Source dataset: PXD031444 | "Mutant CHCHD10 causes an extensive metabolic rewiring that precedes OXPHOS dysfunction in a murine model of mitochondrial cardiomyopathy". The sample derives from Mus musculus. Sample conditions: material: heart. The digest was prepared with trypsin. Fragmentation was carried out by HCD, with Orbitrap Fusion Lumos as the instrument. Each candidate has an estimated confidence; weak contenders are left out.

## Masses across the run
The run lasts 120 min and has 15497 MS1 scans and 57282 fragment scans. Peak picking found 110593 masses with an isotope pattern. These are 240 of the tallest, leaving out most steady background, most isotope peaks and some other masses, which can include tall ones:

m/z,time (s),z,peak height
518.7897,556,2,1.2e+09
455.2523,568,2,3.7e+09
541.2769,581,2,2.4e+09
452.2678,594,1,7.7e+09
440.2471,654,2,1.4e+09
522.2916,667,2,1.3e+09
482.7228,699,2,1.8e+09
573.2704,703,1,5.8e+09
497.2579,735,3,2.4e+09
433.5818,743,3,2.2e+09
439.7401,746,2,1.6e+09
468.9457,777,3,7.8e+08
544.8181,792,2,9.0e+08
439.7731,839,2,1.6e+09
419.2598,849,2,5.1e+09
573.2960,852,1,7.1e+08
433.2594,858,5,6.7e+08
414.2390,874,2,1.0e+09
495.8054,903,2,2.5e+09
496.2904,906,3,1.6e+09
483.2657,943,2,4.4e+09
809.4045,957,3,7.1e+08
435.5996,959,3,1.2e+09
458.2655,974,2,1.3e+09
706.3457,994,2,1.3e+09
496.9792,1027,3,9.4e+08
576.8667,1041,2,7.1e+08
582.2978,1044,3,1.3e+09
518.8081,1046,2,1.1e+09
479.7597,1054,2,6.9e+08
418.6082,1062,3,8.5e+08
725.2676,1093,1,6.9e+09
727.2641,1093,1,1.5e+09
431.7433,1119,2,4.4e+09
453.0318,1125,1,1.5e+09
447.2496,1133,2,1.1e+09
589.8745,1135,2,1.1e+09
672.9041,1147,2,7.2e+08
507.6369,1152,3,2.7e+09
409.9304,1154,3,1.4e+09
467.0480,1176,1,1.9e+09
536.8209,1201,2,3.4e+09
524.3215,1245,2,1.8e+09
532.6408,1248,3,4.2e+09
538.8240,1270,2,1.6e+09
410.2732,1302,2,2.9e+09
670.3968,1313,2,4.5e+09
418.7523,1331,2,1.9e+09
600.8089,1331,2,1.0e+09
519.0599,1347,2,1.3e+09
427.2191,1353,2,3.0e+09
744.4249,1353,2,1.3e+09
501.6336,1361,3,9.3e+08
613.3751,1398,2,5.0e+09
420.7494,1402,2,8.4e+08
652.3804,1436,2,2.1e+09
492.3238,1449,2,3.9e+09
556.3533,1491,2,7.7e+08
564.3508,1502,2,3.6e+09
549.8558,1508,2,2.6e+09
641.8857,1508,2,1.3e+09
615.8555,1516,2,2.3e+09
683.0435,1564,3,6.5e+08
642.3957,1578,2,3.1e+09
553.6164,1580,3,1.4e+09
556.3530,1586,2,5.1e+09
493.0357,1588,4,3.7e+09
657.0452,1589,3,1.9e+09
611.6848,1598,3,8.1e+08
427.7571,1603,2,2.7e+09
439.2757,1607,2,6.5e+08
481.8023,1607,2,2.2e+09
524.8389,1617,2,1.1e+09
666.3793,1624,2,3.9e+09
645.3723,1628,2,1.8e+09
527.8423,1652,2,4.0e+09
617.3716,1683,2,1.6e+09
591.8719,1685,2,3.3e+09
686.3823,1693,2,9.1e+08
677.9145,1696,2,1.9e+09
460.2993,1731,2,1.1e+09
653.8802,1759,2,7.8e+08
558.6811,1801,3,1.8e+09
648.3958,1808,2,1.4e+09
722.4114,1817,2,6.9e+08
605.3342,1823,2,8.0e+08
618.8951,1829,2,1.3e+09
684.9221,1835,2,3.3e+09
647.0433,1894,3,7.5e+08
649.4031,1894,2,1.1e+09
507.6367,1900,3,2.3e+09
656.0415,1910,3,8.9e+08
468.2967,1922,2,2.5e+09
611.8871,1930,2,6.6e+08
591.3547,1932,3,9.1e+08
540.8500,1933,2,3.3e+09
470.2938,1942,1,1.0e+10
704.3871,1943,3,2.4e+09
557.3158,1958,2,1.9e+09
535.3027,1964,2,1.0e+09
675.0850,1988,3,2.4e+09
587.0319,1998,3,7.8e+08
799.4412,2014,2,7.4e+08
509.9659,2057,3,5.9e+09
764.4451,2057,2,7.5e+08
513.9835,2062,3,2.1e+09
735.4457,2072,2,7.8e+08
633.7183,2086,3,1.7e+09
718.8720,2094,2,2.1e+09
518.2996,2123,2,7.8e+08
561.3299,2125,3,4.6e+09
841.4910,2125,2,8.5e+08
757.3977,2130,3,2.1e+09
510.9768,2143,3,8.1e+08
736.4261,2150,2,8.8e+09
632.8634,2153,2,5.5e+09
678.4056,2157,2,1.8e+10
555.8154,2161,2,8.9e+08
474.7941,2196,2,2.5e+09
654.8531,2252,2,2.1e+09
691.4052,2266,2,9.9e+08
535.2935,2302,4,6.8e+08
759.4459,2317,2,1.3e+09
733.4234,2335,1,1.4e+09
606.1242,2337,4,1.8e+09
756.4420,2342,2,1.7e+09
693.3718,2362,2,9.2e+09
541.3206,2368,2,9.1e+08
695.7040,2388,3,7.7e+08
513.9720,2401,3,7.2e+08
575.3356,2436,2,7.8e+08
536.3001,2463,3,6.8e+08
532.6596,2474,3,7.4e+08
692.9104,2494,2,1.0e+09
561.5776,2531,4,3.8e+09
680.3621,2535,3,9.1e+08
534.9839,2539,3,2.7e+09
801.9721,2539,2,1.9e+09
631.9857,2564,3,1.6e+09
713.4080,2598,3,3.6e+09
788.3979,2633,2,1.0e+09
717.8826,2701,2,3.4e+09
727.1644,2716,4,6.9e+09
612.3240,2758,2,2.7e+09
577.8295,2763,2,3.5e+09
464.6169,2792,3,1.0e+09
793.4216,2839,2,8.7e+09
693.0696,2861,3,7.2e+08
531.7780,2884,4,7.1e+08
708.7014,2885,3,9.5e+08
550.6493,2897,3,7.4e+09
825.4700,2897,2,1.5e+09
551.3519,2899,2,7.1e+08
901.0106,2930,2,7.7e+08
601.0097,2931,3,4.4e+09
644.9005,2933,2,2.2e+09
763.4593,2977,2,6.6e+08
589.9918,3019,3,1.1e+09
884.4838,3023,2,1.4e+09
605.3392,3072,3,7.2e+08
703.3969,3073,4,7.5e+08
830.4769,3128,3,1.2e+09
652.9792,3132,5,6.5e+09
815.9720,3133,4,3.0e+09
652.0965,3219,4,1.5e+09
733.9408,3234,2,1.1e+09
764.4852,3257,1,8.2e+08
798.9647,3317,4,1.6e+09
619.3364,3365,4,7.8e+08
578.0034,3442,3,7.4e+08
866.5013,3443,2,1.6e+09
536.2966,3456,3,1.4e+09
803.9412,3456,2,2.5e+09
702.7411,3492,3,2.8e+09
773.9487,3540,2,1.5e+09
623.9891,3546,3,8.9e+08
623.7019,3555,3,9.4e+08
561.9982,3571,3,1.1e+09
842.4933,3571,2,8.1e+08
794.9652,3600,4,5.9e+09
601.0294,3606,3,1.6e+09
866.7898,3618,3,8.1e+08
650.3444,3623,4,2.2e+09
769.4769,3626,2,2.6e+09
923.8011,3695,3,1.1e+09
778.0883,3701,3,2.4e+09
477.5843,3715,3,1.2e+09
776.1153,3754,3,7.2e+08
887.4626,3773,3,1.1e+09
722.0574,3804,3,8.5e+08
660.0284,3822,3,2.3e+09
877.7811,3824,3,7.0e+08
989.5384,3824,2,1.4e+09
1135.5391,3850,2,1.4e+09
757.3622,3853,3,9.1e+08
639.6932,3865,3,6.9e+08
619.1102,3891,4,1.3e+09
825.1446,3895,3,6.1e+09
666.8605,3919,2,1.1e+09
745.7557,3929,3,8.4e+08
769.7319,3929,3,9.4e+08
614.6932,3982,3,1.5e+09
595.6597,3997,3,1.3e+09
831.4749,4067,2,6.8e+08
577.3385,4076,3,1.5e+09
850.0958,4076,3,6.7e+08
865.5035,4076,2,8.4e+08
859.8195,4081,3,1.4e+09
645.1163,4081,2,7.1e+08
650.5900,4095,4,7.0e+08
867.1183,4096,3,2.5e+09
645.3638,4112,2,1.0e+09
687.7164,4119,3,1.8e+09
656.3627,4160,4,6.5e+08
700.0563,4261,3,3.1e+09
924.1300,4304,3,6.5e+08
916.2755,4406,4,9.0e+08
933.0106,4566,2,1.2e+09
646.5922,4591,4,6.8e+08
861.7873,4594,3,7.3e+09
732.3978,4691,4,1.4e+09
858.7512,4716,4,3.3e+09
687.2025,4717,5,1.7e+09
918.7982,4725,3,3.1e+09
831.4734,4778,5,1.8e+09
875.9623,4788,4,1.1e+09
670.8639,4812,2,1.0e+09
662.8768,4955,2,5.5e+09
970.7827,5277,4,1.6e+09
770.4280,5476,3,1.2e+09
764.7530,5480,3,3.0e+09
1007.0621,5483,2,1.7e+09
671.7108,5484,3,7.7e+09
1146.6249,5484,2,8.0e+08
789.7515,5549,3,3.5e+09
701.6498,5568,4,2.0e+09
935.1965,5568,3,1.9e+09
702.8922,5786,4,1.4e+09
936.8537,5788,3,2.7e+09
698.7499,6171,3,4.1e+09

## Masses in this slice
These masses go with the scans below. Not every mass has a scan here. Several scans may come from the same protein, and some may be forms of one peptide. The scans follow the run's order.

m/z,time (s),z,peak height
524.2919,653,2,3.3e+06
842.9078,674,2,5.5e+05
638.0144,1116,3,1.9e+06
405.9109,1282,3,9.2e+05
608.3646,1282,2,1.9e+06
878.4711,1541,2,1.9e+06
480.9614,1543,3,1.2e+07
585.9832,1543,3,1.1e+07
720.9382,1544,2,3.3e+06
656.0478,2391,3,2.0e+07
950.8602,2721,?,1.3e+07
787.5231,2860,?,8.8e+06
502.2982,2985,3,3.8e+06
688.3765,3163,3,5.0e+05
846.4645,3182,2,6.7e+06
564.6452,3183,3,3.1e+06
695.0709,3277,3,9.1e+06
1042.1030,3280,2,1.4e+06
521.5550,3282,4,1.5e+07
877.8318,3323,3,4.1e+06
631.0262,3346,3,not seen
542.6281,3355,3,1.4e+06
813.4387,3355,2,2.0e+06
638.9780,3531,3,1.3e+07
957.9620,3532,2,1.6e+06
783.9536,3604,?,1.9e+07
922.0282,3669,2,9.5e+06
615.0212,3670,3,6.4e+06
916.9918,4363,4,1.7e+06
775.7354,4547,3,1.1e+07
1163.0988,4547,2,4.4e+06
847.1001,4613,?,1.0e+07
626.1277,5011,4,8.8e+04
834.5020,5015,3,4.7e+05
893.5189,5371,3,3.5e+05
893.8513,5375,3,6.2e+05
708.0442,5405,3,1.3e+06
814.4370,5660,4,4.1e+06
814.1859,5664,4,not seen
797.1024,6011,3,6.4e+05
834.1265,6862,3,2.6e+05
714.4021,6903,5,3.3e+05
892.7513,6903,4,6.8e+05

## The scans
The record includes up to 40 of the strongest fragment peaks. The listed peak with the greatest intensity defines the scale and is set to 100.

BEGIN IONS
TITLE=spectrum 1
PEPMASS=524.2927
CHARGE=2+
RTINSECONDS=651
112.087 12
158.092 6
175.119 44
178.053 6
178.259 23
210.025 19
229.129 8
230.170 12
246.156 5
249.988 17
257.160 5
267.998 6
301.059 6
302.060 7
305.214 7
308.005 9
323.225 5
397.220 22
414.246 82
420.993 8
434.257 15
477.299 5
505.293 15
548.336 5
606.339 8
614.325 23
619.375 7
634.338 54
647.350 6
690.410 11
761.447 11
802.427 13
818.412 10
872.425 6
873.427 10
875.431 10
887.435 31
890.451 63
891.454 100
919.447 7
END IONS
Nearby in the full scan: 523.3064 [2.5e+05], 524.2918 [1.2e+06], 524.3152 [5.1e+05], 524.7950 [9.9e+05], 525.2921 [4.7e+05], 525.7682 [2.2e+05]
Annotation: y1 +R (175.119); y2 +A (246.156); y4 +PA (414.246); y6 +AE (614.325); b1 +(+304.21)-E (434.257); b2 +A (505.293); b3 +E (634.338); b5 +PA (802.427); y1-NH3 (158.092); y2-NH3 (229.129); y4-NH3 (397.220); a2 (477.299); a3 (606.339); immonium R-NH3 (112.087); tag ion (305.214)
Candidate sequences:
1. (+304.21)-EAEPAAR, probability 98%

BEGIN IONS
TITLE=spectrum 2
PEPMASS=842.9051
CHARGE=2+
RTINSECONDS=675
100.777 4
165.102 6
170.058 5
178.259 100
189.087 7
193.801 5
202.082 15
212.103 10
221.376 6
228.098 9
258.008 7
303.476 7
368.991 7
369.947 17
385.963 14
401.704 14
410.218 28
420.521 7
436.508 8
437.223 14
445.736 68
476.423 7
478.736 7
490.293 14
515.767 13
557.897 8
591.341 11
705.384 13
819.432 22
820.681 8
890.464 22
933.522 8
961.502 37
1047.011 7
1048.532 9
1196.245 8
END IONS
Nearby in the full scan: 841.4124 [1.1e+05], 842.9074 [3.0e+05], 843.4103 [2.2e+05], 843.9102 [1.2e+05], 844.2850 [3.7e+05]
Annotation: b2 +(+304.21)-GQ (490.293); b3 +T (591.341); b4 +N (705.384); b5 +N (819.432); b6 +A (890.464); b7 +A (961.502); b8 +S (1048.532); y2-H2O (189.087)
Candidate sequences:
1. (+304.21)-GQTNNAASASASNST, probability 99%

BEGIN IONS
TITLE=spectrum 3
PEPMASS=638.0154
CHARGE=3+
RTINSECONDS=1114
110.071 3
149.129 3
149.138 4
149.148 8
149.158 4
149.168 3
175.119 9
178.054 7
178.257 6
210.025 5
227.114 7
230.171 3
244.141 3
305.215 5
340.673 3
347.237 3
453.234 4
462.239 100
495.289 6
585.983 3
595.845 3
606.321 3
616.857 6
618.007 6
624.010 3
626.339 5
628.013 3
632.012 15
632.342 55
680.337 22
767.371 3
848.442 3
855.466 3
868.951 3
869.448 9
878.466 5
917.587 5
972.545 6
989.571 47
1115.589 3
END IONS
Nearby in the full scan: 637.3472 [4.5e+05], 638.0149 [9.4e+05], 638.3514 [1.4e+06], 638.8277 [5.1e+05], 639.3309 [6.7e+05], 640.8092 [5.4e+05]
Annotation: y1 +R (175.119); y6 (680.337); y6²⁺ (340.673); y8²⁺ +SR (462.239); b6 (989.571); b6²⁺ (495.289); b8²⁺ +SR (616.857); y2-H2O (244.141); y8-H2O²⁺ (453.234); b6-NH3 (972.545); parent-H2O³⁺ (632.012); parent-NH3³⁺ (632.342); tag ion (305.215)
Candidate sequences:
1. (+304.21)-RNVLSDSRPASYSR, probability 60%

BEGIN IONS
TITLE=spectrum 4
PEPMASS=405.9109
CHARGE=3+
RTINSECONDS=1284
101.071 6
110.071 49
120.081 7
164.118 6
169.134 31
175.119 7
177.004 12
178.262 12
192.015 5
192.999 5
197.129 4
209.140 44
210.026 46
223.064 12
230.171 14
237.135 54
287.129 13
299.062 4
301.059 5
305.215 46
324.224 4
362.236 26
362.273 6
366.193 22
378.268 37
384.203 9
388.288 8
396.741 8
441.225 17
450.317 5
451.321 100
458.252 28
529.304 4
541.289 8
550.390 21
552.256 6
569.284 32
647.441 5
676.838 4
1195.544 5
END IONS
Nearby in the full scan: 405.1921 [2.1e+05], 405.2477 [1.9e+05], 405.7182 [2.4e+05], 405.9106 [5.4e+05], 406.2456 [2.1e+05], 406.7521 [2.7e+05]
Annotation: y1 +K(+304.21) (451.321); y2 +V (550.390); y3 +P (647.441); y3²⁺ (324.224); b2 +HV (237.135); b3 +F (384.203); b4 +G (441.225); b5 +Q (569.284); b3-H2O (366.193); b5-NH3 (552.256); a2 (209.140); a5 (541.289); int(PV-CO) (169.134); int(PV) (197.129); immonium Q (101.071); immonium H (110.071); immonium F (120.081); tag ion (305.215)
Candidate sequences:
1. HVFGQPVK(+304.21), probability 99%

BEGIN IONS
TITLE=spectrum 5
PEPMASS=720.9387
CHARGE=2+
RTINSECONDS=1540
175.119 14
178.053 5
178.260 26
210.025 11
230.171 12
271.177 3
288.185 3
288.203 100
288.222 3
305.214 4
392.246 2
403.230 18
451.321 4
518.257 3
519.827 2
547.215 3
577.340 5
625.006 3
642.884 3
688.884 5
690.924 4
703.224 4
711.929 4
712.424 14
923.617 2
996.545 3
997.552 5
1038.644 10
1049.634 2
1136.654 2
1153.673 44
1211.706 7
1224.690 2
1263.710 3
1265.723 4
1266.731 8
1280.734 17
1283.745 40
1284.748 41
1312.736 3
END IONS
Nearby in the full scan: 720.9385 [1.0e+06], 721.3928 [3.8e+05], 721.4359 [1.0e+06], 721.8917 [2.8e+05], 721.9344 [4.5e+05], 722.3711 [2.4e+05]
Annotation: y1 +R (175.119); y2 +L (288.203); y3 +D (403.230); y4 +D (518.257); y6 +K(+304.21)V (1049.634); b1 +(+304.21)-S (392.246); b3 +K(+304.21)V (923.617); b4 +D (1038.644); b4²⁺ (519.827); b5 +D (1153.673); b5²⁺ (577.340); y2-NH3 (271.177); b5-NH3 (1136.654); parent-H2O²⁺ (711.929); parent-NH3²⁺ (712.424); tag ion (305.214)
Candidate sequences:
1. (+304.21)-SK(+304.21)VDDLR, probability 99%

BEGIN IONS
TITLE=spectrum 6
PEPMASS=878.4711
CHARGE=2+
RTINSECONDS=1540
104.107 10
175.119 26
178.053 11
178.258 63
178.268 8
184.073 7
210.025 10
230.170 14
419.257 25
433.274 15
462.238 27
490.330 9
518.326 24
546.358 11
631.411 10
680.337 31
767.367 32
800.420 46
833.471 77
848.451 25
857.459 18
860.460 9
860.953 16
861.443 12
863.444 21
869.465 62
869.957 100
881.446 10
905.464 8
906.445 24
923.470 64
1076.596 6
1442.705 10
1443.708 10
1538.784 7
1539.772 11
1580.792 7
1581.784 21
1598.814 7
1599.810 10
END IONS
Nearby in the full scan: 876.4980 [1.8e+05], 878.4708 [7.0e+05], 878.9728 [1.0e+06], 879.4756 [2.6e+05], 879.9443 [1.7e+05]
Annotation: y1 +R (175.119); y6 (680.337); y8 +SR (923.470); y8²⁺ (462.238); b1 +(+304.21)-N (419.257); b2 +V (518.326); b3 +L (631.411); b5 +SD (833.471); b7 +SR (1076.596); y8-H2O (905.464); y8-NH3 (906.445); a2 (490.330); parent-H2O²⁺ (869.465); parent-NH3²⁺ (869.957)
Candidate sequences:
1. (+304.21)-NVLSDSRPASYSR, probability 99%

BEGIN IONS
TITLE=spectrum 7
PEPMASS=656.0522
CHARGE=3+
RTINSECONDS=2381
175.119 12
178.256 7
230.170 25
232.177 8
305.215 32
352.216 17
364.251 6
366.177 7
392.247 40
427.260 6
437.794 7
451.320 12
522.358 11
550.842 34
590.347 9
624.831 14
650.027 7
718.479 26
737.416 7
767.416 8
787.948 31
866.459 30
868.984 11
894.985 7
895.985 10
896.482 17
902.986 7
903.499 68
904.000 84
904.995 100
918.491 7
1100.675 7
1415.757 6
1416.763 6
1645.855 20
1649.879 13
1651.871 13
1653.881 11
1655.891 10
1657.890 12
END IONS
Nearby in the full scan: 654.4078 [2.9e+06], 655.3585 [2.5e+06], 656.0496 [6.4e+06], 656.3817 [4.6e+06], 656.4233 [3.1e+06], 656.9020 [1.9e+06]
Annotation: y1 +K(+304.21) (451.320); y2 +A (522.358); y4 +PV (718.479); y5²⁺ +R (437.794); y7 +PE (1100.675); y7²⁺ (550.842); y11²⁺ (787.948); b1 +(+304.21)-S (392.247); b3 +PT (590.347); b4 +F (737.416); b5 +E (866.459); b8²⁺ +PER (624.831); a1 (364.251); tag ion (305.215)
Candidate sequences:
1. (+304.21)-SPTFEPERPVAK(+304.21), probability 90%

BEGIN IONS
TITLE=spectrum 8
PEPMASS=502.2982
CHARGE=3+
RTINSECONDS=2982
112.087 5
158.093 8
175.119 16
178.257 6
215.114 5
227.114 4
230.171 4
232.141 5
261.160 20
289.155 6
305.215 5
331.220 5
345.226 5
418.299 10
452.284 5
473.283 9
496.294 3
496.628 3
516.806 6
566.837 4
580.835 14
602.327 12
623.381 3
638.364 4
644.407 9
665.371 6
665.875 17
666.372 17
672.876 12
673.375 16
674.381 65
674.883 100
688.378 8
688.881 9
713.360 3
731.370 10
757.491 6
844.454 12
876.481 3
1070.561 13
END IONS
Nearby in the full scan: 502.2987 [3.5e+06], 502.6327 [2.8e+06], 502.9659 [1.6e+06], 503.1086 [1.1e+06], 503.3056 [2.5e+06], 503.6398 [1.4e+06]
Annotation: y1 +R (175.119); y2 +G (232.141); y3 +L (345.226); y4 +Q (473.283); y5 +E (602.327); y6 +E (731.370); y7 +L (844.454); b1 +(+304.21)-I (418.299); b3²⁺ +SR (331.220); b5²⁺ +LE (452.284); b6²⁺ +E (516.806); b7²⁺ +Q (580.835); y1-NH3 (158.093); y2-NH3 (215.114); y6-H2O (713.360); y9-NH3 (1070.561); b3-NH3 (644.407); b4-NH3 (757.491); parent-H2O³⁺ (496.294); parent-NH3³⁺ (496.628); immonium R-NH3 (112.087); tag ion (305.215)
Candidate sequences:
1. (+304.21)-ISRLEEQLGR, probability 99%

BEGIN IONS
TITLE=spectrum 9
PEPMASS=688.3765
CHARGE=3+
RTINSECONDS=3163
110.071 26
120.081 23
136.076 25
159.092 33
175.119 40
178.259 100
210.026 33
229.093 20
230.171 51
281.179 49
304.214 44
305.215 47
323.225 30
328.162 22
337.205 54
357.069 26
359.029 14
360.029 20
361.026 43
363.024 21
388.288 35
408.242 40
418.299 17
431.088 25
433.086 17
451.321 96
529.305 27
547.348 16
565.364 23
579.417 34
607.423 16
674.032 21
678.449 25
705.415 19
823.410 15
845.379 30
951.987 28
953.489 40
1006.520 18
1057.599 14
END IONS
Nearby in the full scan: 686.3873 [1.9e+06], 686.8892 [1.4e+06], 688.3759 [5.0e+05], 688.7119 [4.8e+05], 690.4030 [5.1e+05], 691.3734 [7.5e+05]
Annotation: y1 +R (175.119); y2 +K(+304.21) (607.423); y2²⁺ (304.214); y6 (1057.599); y6²⁺ (529.305); y11²⁺ (823.410); b1 +(+304.21)-I (418.299); b2 +E (547.348); b4 +GT (705.415); b6 +WD (1006.520); immonium Y (136.076); immonium W (159.092); tag ion (305.215)
Candidate sequences:
1. (+304.21)-IEGTWDTAYDK(+304.21)R, probability 99%

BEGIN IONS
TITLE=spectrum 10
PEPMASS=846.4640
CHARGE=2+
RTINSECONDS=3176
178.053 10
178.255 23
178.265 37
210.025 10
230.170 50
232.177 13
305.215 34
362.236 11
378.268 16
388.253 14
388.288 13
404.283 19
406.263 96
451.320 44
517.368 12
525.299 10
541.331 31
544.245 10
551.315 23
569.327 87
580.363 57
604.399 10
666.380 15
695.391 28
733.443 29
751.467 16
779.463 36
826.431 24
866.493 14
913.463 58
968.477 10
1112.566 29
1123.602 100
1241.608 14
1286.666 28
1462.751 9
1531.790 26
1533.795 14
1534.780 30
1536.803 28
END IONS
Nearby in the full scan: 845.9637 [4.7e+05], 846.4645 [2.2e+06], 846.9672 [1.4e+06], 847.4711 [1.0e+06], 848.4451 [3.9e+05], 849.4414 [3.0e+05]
Annotation: y1 +K(+304.21) (451.320); y2 +E (580.363); y3 +D (695.391); y4 +M (826.431); y5 +S (913.463); y7 +PI (1123.602); y8 +Y (1286.666); b1 +(+304.21)-T (406.263); b2 +Y (569.327); b3 +P (666.380); b4 +I (779.463); b5 +S (866.493); b7 +MD (1112.566); b8 +E (1241.608); b2-H2O (551.315); a1 (378.268); a2 (541.331); a4 (751.467); int(PISMD) (544.245); tag ion (305.215)
Candidate sequences:
1. (+304.21)-TYPISMDEK(+304.21), probability 99%

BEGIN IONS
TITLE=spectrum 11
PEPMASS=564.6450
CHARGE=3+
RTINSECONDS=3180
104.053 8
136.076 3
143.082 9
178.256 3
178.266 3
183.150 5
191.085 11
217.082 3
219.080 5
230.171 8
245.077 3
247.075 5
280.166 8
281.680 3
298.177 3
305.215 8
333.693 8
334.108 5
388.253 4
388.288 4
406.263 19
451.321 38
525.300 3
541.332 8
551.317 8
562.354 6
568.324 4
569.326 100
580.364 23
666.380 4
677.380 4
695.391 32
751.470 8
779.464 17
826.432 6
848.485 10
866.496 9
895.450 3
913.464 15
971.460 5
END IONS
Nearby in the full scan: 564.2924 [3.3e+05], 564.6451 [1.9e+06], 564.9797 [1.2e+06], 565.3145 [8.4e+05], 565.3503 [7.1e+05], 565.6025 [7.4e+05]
Same neutral mass as scan 10, at another charge and at about the same time. The peaks in common include that scan's b3, b4, b5, y1, y2, y3, y4 and y5.
Annotation: y1 +K(+304.21) (451.321); y2 +E (580.364); y3 +D (695.391); y4 +M (826.432); y5 +S (913.464); b1 +(+304.21)-T (406.263); b2 +Y (569.326); b3 +P (666.380); b4 +I (779.464); b5 +S (866.496); y2-H2O (562.354); y2-H2O²⁺ (281.680); y3-H2O (677.380); y5-H2O (895.450); b2-H2O (551.317); b5-H2O (848.485); a2 (541.332); a4 (751.470); int(SM-CO) (191.085); int(DE-CO) (217.082); int(SM) (219.080); int(DE) (245.077); int(MD) (247.075); int(PIS-H2O) (280.166); int(PIS) (298.177); int(SMD) (334.108); immonium M (104.053); immonium Y (136.076); tag ion (305.215)
Candidate sequences:
1. (+304.21)-TYPISMDEK(+304.21), probability 99%

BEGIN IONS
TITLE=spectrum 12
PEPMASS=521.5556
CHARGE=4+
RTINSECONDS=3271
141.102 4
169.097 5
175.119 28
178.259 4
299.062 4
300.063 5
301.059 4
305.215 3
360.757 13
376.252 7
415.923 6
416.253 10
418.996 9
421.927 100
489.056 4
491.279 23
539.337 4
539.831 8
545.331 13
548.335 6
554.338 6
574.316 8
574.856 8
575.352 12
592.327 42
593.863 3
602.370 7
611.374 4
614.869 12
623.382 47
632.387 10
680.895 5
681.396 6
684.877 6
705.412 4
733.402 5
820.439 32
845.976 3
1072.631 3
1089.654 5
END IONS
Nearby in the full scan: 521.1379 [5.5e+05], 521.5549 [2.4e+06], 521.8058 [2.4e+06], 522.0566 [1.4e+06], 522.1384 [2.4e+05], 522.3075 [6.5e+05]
Annotation: y1 +R (175.119); y11²⁺ (632.387); y11³⁺ (421.927); b1 +(+304.21)-A (376.252); b2 +D (491.279); b3 +T (592.327); b4 +L (705.412); b5 +D (820.439); y9-H2O²⁺ (539.337); y9-NH3²⁺ (539.831); y10-H2O²⁺ (574.856); y10-NH3²⁺ (575.352); y11-H2O²⁺ (623.382); y12-H2O²⁺ (680.895); b3-H2O (574.316); int(PA-CO) (141.102); int(PA) (169.097); tag ion (305.215); y12-H2O²⁺ iso1 (681.396)
Candidate sequences:
1. (+304.21)-ADTLDPALLRPGRLDR, probability 90%

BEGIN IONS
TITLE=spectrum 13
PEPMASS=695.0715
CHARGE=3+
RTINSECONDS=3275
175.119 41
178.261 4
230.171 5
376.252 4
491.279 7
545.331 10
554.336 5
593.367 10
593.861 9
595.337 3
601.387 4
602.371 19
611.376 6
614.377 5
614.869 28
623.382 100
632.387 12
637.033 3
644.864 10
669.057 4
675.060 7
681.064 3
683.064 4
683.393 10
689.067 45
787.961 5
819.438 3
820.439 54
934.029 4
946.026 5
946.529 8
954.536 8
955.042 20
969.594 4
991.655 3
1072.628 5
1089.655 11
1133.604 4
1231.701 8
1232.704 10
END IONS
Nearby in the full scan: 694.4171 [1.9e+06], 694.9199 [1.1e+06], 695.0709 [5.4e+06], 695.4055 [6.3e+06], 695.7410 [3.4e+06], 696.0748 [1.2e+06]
The same neutral mass as scan 12, in a different charge state and at about the same time. Shared peaks include that scan's b1, b2, b5, y1 and y11²⁺.
Annotation: y1 +R (175.119); y11²⁺ (632.387); b1 +(+304.21)-A (376.252); b2 +D (491.279); b5 +TLD (820.439); b15²⁺ (955.042); y11-H2O²⁺ (623.382); y14-H2O²⁺ (787.961); b15-NH3²⁺ (946.529); parent-H2O³⁺ (689.067)
Candidate sequences:
1. (+304.21)-ADTLDPALLRPGRLDR, probability 90%

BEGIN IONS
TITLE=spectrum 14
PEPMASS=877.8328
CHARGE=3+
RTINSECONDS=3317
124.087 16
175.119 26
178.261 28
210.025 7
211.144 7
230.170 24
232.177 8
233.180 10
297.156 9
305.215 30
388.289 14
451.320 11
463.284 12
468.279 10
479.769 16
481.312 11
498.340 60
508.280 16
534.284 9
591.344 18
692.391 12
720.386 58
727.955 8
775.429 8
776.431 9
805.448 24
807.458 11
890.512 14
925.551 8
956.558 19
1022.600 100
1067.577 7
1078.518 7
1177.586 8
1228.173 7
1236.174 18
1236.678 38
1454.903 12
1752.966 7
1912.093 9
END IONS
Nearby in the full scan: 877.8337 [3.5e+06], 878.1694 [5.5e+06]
Annotation: y1 +R (175.119); y4 +PLL (498.340); y8 (925.551); y9 +P (1022.600); y10 +K(+304.21) (1454.903); y10²⁺ (727.955); y14 (1912.093); y14²⁺ (956.558); b2 +(+304.21)-GT (463.284); b3 +Q (591.344); b4 +E (720.386); b7 +PC(+57.02)T (1078.518); b8 +V (1177.586); b9²⁺ +K(+304.21) (805.448); b14²⁺ (1067.577); y4-NH3 (481.312); a4 (692.391); int(PL) (211.144); int(PAQ) (297.156); int(PC(+57.02)TVK(+304.21)) (890.512); tag ion (305.215)
Candidate sequences:
1. (+304.21)-GTQEPC(+57.02)TVK(+304.21)PAQVEPLLR, probability 99%

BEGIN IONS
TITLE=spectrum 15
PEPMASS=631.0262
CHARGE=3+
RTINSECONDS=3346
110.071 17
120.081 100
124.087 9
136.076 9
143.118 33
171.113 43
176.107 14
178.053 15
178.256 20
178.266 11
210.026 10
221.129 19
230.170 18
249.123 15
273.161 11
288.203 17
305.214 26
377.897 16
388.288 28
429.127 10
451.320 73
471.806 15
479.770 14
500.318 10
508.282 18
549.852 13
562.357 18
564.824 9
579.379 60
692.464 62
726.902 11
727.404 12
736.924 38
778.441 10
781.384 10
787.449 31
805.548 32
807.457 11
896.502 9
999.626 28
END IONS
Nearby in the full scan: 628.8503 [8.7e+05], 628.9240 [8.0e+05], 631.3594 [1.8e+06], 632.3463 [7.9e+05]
Annotation: y1 +K(+304.21) (451.320); y2 +Q (579.379); y3 +I (692.464); y4 +L (805.548); y5²⁺ +H (471.806); y6 +G (999.626); y6²⁺ (500.318); y7²⁺ +V (549.852); y11²⁺ (736.924); y12²⁺ +T (787.449); y14²⁺ +AF (896.502); b2 +VA (171.113); y2-NH3 (562.357); y12-H2O²⁺ (778.441); a2 (143.118); int(FT-CO) (221.129); int(FT) (249.123); immonium H (110.071); immonium F (120.081); tag ion (305.214)
Candidate sequences:
1. VAFTGSTEVGHLIQK(+304.21), probability 99%

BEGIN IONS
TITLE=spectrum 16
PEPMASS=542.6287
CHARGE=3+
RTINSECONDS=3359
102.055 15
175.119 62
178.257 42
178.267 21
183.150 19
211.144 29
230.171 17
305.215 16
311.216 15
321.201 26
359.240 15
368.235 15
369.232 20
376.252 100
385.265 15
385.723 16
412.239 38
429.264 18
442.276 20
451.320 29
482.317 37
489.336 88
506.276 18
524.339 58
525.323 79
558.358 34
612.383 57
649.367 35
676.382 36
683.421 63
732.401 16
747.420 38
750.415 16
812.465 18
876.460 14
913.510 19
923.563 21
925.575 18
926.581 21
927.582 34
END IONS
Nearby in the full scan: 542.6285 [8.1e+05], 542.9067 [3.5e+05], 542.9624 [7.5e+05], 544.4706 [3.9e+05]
Annotation: y1 +R (175.119); y3 +AL (359.240); y4 +M(+15.99) (506.276); y6 +GL (676.382); y7 +A (747.420); y8 +E (876.460); b1 +(+304.21)-A (376.252); b2 +I (489.336); b3 +C(+57.02) (649.367); b4 +T (750.415); y4-CH4SO (442.276); y6-CH4SO (612.383); y7-CH4SO (683.421); y8-CH4SO (812.465); y9-CH4SO (913.510); b4-H2O (732.401); immonium E (102.055); tag ion (305.215)
Candidate sequences:
1. (+304.21)-AIC(+57.02)TEAGLM(+15.99)ALR, probability 99%

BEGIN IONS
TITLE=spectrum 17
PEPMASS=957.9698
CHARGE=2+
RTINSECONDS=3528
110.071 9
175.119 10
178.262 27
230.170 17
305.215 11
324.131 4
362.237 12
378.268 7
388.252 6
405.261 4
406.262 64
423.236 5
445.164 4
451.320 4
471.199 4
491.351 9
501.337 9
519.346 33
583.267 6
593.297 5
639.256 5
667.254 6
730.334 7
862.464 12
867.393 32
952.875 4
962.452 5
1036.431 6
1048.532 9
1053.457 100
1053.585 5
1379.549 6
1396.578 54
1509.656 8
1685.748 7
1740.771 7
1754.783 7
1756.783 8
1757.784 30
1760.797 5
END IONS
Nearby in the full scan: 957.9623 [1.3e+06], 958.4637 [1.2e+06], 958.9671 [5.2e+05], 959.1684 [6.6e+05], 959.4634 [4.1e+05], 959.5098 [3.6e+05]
Annotation: y1 +R (175.119); y3 +FT (423.236); y4 +C(+57.02) (583.267); y5 +F (730.334); y6 +H (867.393); y8 +GE (1053.457); y11 +PMD (1396.578); y12 +I (1509.656); b1 +(+304.21)-T (406.262); b2 +I (519.346); b5 +PMD (862.464); b7 +GE (1048.532); b8²⁺ +H (593.297); y8-NH3 (1036.431); y11-NH3 (1379.549); b2-H2O (501.337); a1 (378.268); a2 (491.351); int(GEH) (324.131); int(HFC(+57.02)) (445.164); int(GEHF) (471.199); int(PMDGEH) (667.254); immonium H (110.071); tag ion (305.215)
Candidate sequences:
1. (+304.21)-TIPMDGEHFC(+57.02)FTR, probability 90%

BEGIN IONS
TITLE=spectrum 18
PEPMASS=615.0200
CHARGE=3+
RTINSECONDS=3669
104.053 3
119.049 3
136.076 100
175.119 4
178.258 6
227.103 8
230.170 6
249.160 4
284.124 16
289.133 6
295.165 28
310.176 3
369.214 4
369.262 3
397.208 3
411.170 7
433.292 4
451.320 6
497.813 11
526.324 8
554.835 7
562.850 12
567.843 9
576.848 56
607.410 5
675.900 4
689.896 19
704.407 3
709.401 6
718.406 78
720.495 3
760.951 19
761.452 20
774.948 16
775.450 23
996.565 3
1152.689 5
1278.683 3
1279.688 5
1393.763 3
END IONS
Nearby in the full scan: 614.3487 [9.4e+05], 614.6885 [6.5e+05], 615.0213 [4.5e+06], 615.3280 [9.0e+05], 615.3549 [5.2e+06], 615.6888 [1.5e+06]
Annotation: y2 +YL (295.165); b1²⁺ +(+304.21)-K(+304.21) (369.262); b2²⁺ +Q (433.292); b3²⁺ +E (497.813); b4²⁺ +G (526.324); b5 +T (1152.689); b5²⁺ (576.848); b7²⁺ +PE (689.896); b8²⁺ +G (718.406); b9²⁺ +L (774.948); b5-H2O²⁺ (567.843); b8-H2O²⁺ (709.401); int(PE) (227.103); int(PEG) (284.124); int(PEGL) (397.208); immonium Y (136.076); b9²⁺ iso1 (775.450)
Candidate sequences:
1. (+304.21)-K(+304.21)QEGTPEGLYL, probability 99%

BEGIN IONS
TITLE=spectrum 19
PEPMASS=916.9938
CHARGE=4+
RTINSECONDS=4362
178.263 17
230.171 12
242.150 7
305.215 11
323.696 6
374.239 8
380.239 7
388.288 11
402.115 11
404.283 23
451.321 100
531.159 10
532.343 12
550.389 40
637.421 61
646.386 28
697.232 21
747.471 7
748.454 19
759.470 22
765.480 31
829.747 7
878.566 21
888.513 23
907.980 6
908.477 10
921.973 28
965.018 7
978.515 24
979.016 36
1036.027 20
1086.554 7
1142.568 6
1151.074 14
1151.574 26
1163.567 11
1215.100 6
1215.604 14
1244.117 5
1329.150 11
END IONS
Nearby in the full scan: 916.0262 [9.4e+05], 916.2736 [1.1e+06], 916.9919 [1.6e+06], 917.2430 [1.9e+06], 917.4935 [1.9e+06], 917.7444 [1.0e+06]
Annotation: y1 +K(+304.21) (451.321); y2 +V (550.389); y3 +S (637.421); y4 +Q (765.480); y5 +L (878.566); b1 +(+304.21)-V (404.283); b2 +Q (532.343); b3 +N (646.386); b4 +I (759.470); b5 +E (888.513); b7 +C(+57.02)D (1163.567); b10²⁺ +SC(+57.02)K(+304.21) (921.973); b11²⁺ +I (978.515); b12²⁺ +D (1036.027); b13²⁺ +T (1086.554); b14²⁺ +E (1151.074); b15²⁺ +Q (1215.100); y4-H2O (747.471); y4-NH3 (748.454); y4-H2O²⁺ (374.239); b14-NH3²⁺ (1142.568); b18-NH3²⁺ (1329.150); int(LQ) (242.150); tag ion (305.215); b11²⁺ iso1 (979.016); b14²⁺ iso1 (1151.574); b15²⁺ iso1 (1215.604)
Candidate sequences:
1. (+304.21)-VQNIEC(+57.02)DSC(+57.02)K(+304.21)IDTEQGTSILQSVK(+304.21), probability 99%

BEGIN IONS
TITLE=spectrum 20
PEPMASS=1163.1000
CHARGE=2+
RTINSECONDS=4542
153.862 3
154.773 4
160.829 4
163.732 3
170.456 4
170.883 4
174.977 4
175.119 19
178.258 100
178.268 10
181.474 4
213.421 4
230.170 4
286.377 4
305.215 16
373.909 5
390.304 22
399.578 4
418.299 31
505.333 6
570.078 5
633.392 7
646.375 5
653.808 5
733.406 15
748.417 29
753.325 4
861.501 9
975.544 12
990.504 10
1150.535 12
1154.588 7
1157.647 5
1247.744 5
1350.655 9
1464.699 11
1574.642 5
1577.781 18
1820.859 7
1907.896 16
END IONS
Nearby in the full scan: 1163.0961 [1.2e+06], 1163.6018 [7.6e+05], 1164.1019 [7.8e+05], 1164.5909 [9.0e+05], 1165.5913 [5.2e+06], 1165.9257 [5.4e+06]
Annotation: y1 +R (175.119); y6 (646.375); y7 +S (733.406); y9 +QE (990.504); y10 +C(+57.02) (1150.535); y12 +SI (1350.655); y13 +N (1464.699); y14 +I (1577.781); y17 +GAD (1820.859); y18 +S (1907.896); b1 +(+304.21)-I (418.299); b2 +S (505.333); b4 +GA (633.392); b5 +D (748.417); b6 +I (861.501); b7 +N (975.544); b9-H2O (1157.647); a1 (390.304); parent-NH3²⁺ (1154.588); tag ion (305.215)
Candidate sequences:
1. (+304.21)-ISGADINSIC(+57.02)QESGMLAVR, probability 99%

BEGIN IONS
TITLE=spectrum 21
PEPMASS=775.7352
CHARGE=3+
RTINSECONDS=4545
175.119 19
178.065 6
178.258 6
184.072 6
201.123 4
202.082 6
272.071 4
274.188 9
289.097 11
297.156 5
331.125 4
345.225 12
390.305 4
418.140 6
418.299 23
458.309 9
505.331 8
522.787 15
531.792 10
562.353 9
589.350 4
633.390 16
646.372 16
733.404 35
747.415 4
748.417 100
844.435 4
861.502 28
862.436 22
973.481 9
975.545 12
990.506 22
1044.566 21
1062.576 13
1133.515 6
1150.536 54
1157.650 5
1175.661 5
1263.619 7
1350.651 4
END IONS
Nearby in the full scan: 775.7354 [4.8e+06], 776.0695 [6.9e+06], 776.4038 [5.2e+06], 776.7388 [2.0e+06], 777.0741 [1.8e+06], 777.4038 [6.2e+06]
The same neutral mass as scan 20, at another charge and at about the same time. Shared peaks include scan 20's b6, b7, y1, y6, y7, y9, y10 and y12.
Annotation: y1 +R (175.119); y2 +V (274.188); y3 +A (345.225); y4 +L (458.309); y5 +M (589.350); y6 +G (646.372); y7 +S (733.404); y9 +QE (990.506); y10 +C(+57.02) (1150.536); y11 +I (1263.619); y12 +S (1350.651); b1 +(+304.21)-I (418.299); b2 +S (505.331); b3 +G (562.353); b4 +A (633.390); b5 +D (748.417); b6 +I (861.502); b7 +N (975.545); b8 +S (1062.576); b9 +I (1175.661); y8-H2O (844.435); y9-NH3 (973.481); y10-NH3 (1133.515); b8-H2O (1044.566); b9-H2O (1157.650); a1 (390.305); int(NS-H2O) (184.072); int(SI) (201.123); int(NS) (202.082); int(C(+57.02)Q) (289.097); int(SGAD) (331.125); int(C(+57.02)QE) (418.140)
Candidate sequences:
1. (+304.21)-ISGADINSIC(+57.02)QESGMLAVR, probability 99%

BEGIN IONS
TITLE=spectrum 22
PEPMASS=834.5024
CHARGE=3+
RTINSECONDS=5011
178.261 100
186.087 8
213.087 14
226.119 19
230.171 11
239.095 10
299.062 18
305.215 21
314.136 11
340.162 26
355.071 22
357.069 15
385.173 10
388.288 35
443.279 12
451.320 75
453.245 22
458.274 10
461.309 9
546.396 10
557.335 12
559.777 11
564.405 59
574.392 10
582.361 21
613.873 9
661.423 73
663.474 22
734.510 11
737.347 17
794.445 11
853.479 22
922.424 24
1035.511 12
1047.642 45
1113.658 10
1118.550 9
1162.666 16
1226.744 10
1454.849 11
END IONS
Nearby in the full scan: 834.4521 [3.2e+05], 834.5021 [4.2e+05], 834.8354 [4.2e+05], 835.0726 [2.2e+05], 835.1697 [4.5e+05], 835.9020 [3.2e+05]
Annotation: y1 +K(+304.21) (451.320); y2 +L (564.405); y3 +V (663.474); y4 +A (734.510); y7 +PDT (1047.642); y8 +D (1162.666); b3 +DIK(+304.21) (661.423); b7 (1113.658); b7²⁺ (557.335); b8 +L (1226.744); b8²⁺ (613.873); b10 +LD (1454.849); y2-H2O (546.396); int(DP) (213.087); int(PQ) (226.119); int(PDT) (314.136); int(PQN) (340.162); int(PDTA) (385.173); int(PQNL) (453.245); tag ion (305.215)
Candidate sequences:
1. DIK(+304.21)PQNLLLDPDTAVLK(+304.21), probability 99%

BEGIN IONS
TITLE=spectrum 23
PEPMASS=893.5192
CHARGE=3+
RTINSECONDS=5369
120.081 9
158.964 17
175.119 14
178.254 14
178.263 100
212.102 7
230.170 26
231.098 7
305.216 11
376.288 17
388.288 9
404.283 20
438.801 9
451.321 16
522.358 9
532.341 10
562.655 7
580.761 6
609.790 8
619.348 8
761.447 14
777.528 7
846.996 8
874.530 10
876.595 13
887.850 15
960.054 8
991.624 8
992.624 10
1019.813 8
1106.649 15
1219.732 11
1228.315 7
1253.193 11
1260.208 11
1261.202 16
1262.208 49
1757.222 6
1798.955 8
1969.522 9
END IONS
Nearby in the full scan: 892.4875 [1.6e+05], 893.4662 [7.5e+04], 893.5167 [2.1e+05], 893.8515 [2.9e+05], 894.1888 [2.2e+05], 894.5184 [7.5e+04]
Annotation: y1 +R (175.119); y4 +VAK(+304.21) (777.528); y5 +V (876.595); y5²⁺ (438.801); y6 +D (991.624); y7 +D (1106.649); y8 +I (1219.732); b1 +(+304.21)-V (404.283); b2 +Q (532.341); b4 +TQ (761.447); b5 +L (874.530); a1 (376.288); tag ion (305.216); y6 iso1 (992.624)
Candidate sequences:
1. (+304.21)-VQTQLNTEQLIDDVVAK(+304.21)R, probability 99%

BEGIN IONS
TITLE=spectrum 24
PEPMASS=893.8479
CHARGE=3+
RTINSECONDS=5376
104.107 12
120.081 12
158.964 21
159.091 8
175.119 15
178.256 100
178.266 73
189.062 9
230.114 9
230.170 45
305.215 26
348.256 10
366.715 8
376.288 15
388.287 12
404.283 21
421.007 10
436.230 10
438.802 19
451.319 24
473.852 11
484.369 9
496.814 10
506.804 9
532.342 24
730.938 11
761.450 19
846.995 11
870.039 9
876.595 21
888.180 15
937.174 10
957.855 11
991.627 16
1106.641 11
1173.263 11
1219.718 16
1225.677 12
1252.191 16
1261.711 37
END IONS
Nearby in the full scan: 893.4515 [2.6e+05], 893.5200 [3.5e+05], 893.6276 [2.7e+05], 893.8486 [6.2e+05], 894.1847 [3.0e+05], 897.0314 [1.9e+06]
Annotation: y1 +R (175.119); y5 (876.595); y5²⁺ (438.802); y6 +D (991.627); y7 +D (1106.641); y8 +I (1219.718); y10²⁺ +QL (730.938); b1 +(+304.21)-V (404.283); b2 +Q (532.342); b4 +TQ (761.450); a1 (376.288); parent-NH3³⁺ (888.180); tag ion (305.215)
Candidate sequences:
1. (+304.21)-VQTQLN(+0.98)TEQLIDDVVAK(+304.21)R, probability 50%
2. (+304.21)-VQTQLNTEQLIDDVVAK(+304.21)R picked at isotope +1, probability 35%
Deamidation and a 13C precursor both add about 1 Da.

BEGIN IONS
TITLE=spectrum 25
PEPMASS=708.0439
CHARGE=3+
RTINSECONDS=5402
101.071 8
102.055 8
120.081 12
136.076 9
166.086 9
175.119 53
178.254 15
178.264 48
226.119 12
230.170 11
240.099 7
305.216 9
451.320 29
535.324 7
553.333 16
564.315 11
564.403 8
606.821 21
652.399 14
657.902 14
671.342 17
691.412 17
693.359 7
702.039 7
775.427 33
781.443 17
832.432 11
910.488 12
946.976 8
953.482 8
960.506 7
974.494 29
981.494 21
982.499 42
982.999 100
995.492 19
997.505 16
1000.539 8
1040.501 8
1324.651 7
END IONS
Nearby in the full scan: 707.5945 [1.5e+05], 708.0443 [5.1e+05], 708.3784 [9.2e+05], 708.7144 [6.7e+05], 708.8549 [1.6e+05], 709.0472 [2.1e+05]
Annotation: y1 +R (175.119); y4 +FLE (564.315); y5 +E (693.359); y9²⁺ (606.821); y10²⁺ +E (671.342); b2 +(+304.21)-TF (553.333); b3 +V (652.399); b4 +E (781.443); b5 +E (910.488); b6 +S (997.505); b13²⁺ (974.494); y6-NH3 (832.432); y7-NH3 (995.492); y10-NH3 (1324.651); b2-H2O (535.324); parent-H2O³⁺ (702.039); immonium E (102.055); immonium F (120.081); immonium Y (136.076); tag ion (305.216)
Candidate sequences:
1. (+304.21)-TFVEESIYREFLER, probability 99%

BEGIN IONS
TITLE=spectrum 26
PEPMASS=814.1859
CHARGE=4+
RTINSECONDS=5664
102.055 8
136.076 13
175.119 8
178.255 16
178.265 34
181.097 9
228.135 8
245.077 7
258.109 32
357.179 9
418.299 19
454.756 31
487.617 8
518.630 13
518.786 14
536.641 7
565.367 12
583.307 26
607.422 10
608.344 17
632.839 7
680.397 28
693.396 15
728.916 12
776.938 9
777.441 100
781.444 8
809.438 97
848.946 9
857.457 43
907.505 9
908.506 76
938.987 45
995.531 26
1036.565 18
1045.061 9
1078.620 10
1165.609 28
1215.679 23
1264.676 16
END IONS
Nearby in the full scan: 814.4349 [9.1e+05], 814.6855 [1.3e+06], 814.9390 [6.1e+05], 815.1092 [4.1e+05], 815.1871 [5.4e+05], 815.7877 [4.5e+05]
Annotation: y1 +R (175.119); y2 +K(+304.21) (607.422); y6 (1078.620); y7 +H (1215.679); y7²⁺ (608.344); y9²⁺ +AV (693.396); y10²⁺ +A (728.916); y11²⁺ +P (777.441); y11³⁺ (518.630); y12²⁺ +C(+57.02) (857.457); y13²⁺ +Y (938.987); y14²⁺ +I (995.531); y15²⁺ +V (1045.061); b1 +(+304.21)-L (418.299); b2 +F (565.367); b3 +D (680.397); b4 +E (809.438); b5 +V (908.506); b6 +Q (1036.565); b7 +E (1165.609); b8 +V (1264.676); y12-NH3²⁺ (848.946); a4 (781.444); int(VQ) (228.135); int(DE) (245.077); int(QE) (258.109); int(EVQ) (357.179); immonium E (102.055); immonium Y (136.076)
Candidate sequences:
1. (+304.21)-LFDEVQEVIYC(+57.02)PAAVHNDLEK(+304.21)R, probability 99%

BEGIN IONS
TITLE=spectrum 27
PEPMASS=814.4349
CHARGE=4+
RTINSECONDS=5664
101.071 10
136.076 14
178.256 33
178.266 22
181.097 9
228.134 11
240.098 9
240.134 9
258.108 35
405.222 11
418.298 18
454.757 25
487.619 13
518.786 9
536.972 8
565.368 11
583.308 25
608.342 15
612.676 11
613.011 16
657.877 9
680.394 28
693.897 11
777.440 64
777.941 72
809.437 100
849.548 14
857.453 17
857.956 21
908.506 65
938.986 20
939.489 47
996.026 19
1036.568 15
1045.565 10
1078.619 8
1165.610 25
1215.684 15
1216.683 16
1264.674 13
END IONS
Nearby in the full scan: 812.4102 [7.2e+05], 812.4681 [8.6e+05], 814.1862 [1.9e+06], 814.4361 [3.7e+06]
Annotation: y4 (849.548); y6 +ND (1078.619); y7 +H (1215.684); y7²⁺ (608.342); y8²⁺ +V (657.877); y11²⁺ +PAA (777.440); y12²⁺ +C(+57.02) (857.453); y13²⁺ +Y (938.986); b1 +(+304.21)-L (418.298); b2 +F (565.368); b3 +D (680.394); b4 +E (809.437); b5 +V (908.506); b6 +Q (1036.568); b7 +E (1165.610); b8 +V (1264.674); int(VQ) (228.134); int(QE-H2O) (240.098); int(PAA) (240.134); int(QE) (258.108); immonium Q (101.071); immonium Y (136.076); y11²⁺ iso1 (777.941); y12²⁺ iso1 (857.956); y13²⁺ iso1 (939.489); y7 iso1 (1216.683)
Candidate sequences:
1. (+304.21)-LFDEVQEVIYC(+57.02)PAAVHNDLEK(+304.21)R picked at isotope +1, probability 99%

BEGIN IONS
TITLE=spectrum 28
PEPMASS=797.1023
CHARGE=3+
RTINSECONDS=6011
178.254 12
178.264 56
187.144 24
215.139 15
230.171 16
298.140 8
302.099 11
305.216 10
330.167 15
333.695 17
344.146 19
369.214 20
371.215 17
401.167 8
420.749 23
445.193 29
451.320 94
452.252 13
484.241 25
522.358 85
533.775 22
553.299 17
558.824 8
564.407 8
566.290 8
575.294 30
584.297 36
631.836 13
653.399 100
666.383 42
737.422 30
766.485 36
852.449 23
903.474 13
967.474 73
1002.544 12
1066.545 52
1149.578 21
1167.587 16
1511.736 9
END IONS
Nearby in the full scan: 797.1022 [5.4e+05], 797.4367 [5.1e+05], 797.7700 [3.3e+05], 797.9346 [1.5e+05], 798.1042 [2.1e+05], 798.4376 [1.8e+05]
Annotation: y1 +K(+304.21) (451.320); y2 +A (522.358); y3 +M (653.399); y4 +I (766.485); b1 +(+304.21)-M(+15.99) (452.252); b2 +T (553.299); b3 +L (666.383); b4 +A (737.422); b5 +D (852.449); b6 +D (967.474); b7 +V (1066.545); b8 +T (1167.587); b6-CH4SO (903.474); b7-CH4SO (1002.544); b8-H2O (1149.578); int(TL-CO) (187.144); int(TL) (215.139); int(ADD) (302.099); int(TLD) (330.167); int(LDD) (344.146); int(ADDV) (401.167); int(TLDD) (445.193); tag ion (305.216)
Candidate sequences:
1. (+304.21)-M(+15.99)TLADDVTLDDLIMAK(+304.21), probability 99%

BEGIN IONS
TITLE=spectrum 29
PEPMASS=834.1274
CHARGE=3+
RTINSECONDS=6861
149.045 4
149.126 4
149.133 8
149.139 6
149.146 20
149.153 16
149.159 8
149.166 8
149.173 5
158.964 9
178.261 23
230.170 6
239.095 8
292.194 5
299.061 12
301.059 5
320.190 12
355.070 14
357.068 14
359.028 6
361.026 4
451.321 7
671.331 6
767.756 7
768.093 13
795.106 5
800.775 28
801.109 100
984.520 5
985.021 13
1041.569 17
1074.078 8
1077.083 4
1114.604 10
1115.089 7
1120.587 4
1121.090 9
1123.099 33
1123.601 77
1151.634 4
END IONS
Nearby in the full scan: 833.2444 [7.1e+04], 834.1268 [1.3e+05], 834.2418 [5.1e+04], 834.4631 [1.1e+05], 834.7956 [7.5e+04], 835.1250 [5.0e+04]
Annotation: nothing assigned
Candidate sequences: none found

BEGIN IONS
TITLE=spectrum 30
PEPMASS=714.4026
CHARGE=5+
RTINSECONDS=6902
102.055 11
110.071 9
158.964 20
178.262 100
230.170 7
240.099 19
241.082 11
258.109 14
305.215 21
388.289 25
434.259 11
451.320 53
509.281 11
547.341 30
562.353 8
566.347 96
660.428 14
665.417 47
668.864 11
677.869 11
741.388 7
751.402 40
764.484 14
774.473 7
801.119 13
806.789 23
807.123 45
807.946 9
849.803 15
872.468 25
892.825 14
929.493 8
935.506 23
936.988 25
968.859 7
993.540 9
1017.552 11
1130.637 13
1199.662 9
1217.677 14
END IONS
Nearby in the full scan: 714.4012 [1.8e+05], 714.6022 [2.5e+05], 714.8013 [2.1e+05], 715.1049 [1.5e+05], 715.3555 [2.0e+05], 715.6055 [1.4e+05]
Annotation: y1 +K(+304.21) (451.320); y2 +D (566.347); y3 +V (665.417); y4 +V (764.484); b1 +(+304.21)-E (434.259); b2 +L (547.341); b3 +I (660.428); b4 +N (774.473); b6 +NE (1017.552); b7 +L (1130.637); b8 +S (1217.677); b9²⁺ +H (677.869); b10²⁺ +F (751.402); b11²⁺ +L (807.946); b12²⁺ +E (872.468); b13²⁺ +E (936.988); b14²⁺ +I (993.540); b15³⁺ +K(+304.21) (806.789); b16³⁺ +E (849.803); b18³⁺ +QE (935.506); b8-H2O (1199.662); b9-H2O²⁺ (668.864); int(EQ-H2O) (240.099); int(EQ) (258.109); int(K(+304.21)E) (562.353); immonium E (102.055); immonium H (110.071); tag ion (305.215); b15³⁺ iso1 (807.123)
Candidate sequences:
1. (+304.21)-ELINNELSHFLEEIK(+304.21)EQEVVDK(+304.21), probability 99%

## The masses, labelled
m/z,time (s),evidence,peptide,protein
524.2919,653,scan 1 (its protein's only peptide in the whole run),(+304.21)-EAEPAAR,Usp39 (rests on one peptide)
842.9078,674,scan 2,(+304.21)-GQTNNAASASASNST,Gsk3b
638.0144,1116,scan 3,(+304.21)-RNVLSDSRPASYSR (uncertain),"Coro1b, if the peptide is right"
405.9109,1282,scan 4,HVFGQPVK(+304.21),Coro1b
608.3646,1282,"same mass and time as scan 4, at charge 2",HVFGQPVK(+304.21),Coro1b
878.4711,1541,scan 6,(+304.21)-NVLSDSRPASYSR,Coro1b
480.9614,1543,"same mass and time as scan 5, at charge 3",(+304.21)-SK(+304.21)VDDLR,Psmc1
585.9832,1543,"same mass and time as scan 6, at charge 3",(+304.21)-NVLSDSRPASYSR,Coro1b
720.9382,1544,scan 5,(+304.21)-SK(+304.21)VDDLR,Psmc1
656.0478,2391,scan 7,(+304.21)-SPTFEPERPVAK(+304.21),Scrn3
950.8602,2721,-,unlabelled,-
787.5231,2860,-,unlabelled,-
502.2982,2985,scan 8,(+304.21)-ISRLEEQLGR,Coro1b
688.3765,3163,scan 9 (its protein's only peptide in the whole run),(+304.21)-IEGTWDTAYDK(+304.21)R,Adgrl3 (rests on one peptide)
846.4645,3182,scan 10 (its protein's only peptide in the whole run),(+304.21)-TYPISMDEK(+304.21),Apoc2 (rests on one peptide)
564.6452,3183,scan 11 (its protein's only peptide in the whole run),(+304.21)-TYPISMDEK(+304.21),Apoc2 (rests on one peptide)
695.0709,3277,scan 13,(+304.21)-ADTLDPALLRPGRLDR,Psmc4
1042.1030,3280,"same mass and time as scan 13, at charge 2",(+304.21)-ADTLDPALLRPGRLDR,Psmc4
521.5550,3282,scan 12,(+304.21)-ADTLDPALLRPGRLDR,Psmc4
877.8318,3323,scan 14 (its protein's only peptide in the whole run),(+304.21)-GTQEPC(+57.02)TVK(+304.21)PAQVEPLLR,Naprt (rests on one peptide)
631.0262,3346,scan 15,VAFTGSTEVGHLIQK(+304.21),Aldh1b1
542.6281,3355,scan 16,(+304.21)-AIC(+57.02)TEAGLM(+15.99)ALR,Psmc1
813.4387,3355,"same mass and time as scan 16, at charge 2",(+304.21)-AIC(+57.02)TEAGLM(+15.99)ALR,Psmc1
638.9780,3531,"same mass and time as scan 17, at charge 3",(+304.21)-TIPMDGEHFC(+57.02)FTR,Aldh1b1
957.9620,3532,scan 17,(+304.21)-TIPMDGEHFC(+57.02)FTR,Aldh1b1
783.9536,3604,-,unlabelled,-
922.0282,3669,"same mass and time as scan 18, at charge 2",(+304.21)-K(+304.21)QEGTPEGLYL,Psmc1
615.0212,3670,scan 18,(+304.21)-K(+304.21)QEGTPEGLYL,Psmc1
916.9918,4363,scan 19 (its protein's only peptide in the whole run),(+304.21)-VQNIEC(+57.02)DSC(+57.02)K(+304.21)IDTEQGTSILQSVK(+304.21),Fam185a (rests on one peptide)
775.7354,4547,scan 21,(+304.21)-ISGADINSIC(+57.02)QESGMLAVR,Psmc4
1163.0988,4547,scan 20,(+304.21)-ISGADINSIC(+57.02)QESGMLAVR,Psmc4
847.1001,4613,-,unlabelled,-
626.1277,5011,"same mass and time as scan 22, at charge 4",DIK(+304.21)PQNLLLDPDTAVLK(+304.21),Gsk3b
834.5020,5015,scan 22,DIK(+304.21)PQNLLLDPDTAVLK(+304.21),Gsk3b
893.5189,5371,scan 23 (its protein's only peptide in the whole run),(+304.21)-VQTQLNTEQLIDDVVAK(+304.21)R,Fyttd1 (rests on one peptide)
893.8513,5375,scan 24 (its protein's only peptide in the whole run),(+304.21)-VQTQLN(+0.98)TEQLIDDVVAK(+304.21)R (uncertain),Fyttd1 (rests on one peptide)
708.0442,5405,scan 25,(+304.21)-TFVEESIYREFLER,Aldh1b1
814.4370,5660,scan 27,(+304.21)-LFDEVQEVIYC(+57.02)PAAVHNDLEK(+304.21)R picked at isotope +1,Scrn3
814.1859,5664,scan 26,(+304.21)-LFDEVQEVIYC(+57.02)PAAVHNDLEK(+304.21)R,Scrn3
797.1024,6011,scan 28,(+304.21)-M(+15.99)TLADDVTLDDLIMAK(+304.21),Psmc1
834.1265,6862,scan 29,unlabelled,-
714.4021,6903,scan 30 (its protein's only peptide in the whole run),(+304.21)-ELINNELSHFLEEIK(+304.21)EQEVVDK(+304.21),S100b (rests on one peptide)
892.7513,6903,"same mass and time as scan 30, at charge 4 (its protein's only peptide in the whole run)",(+304.21)-ELINNELSHFLEEIK(+304.21)EQEVVDK(+304.21),S100b (rests on one peptide)

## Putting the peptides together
- Scans 2 and 22: 2 peptides of Glycogen synthase kinase-3 beta (Gsk3b, Q9WV60). These scans cover residues 181-197 and 406-420 of its 420 residues.
- Scans 4, 6 and 8: 3 peptides of Coronin-1B (Coro1b, Q9WUM3). These scans cover residues 14-21, 410-422 and 469-478 of its 484 residues. Scan 3 may belong here too.
- Scans 5, 16, 18 and 28: 4 peptides of 26S proteasome regulatory subunit 4 (Psmc1, P62192). These scans cover residues 97-103, 372-387, 397-408 and 430-440 of its 440 residues.
- Scans 7, 26 and 27: 2 peptides of Secernin-3 (Scrn3, Q3TMH2). These scans cover residues 30-51 and 324-335 of its 418 residues.
- Scans 12, 13, 20 and 21: 2 peptides of 26S proteasome regulatory subunit 6B (Psmc4, P54775). These scans cover residues 314-329 and 370-388 of its 418 residues.
- Scans 15, 17 and 25: 3 peptides of Aldehyde dehydrogenase X, mitochondrial (Aldh1b1, Q9CZS1). These scans cover residues 162-174, 260-274 and 327-340 of its 519 residues.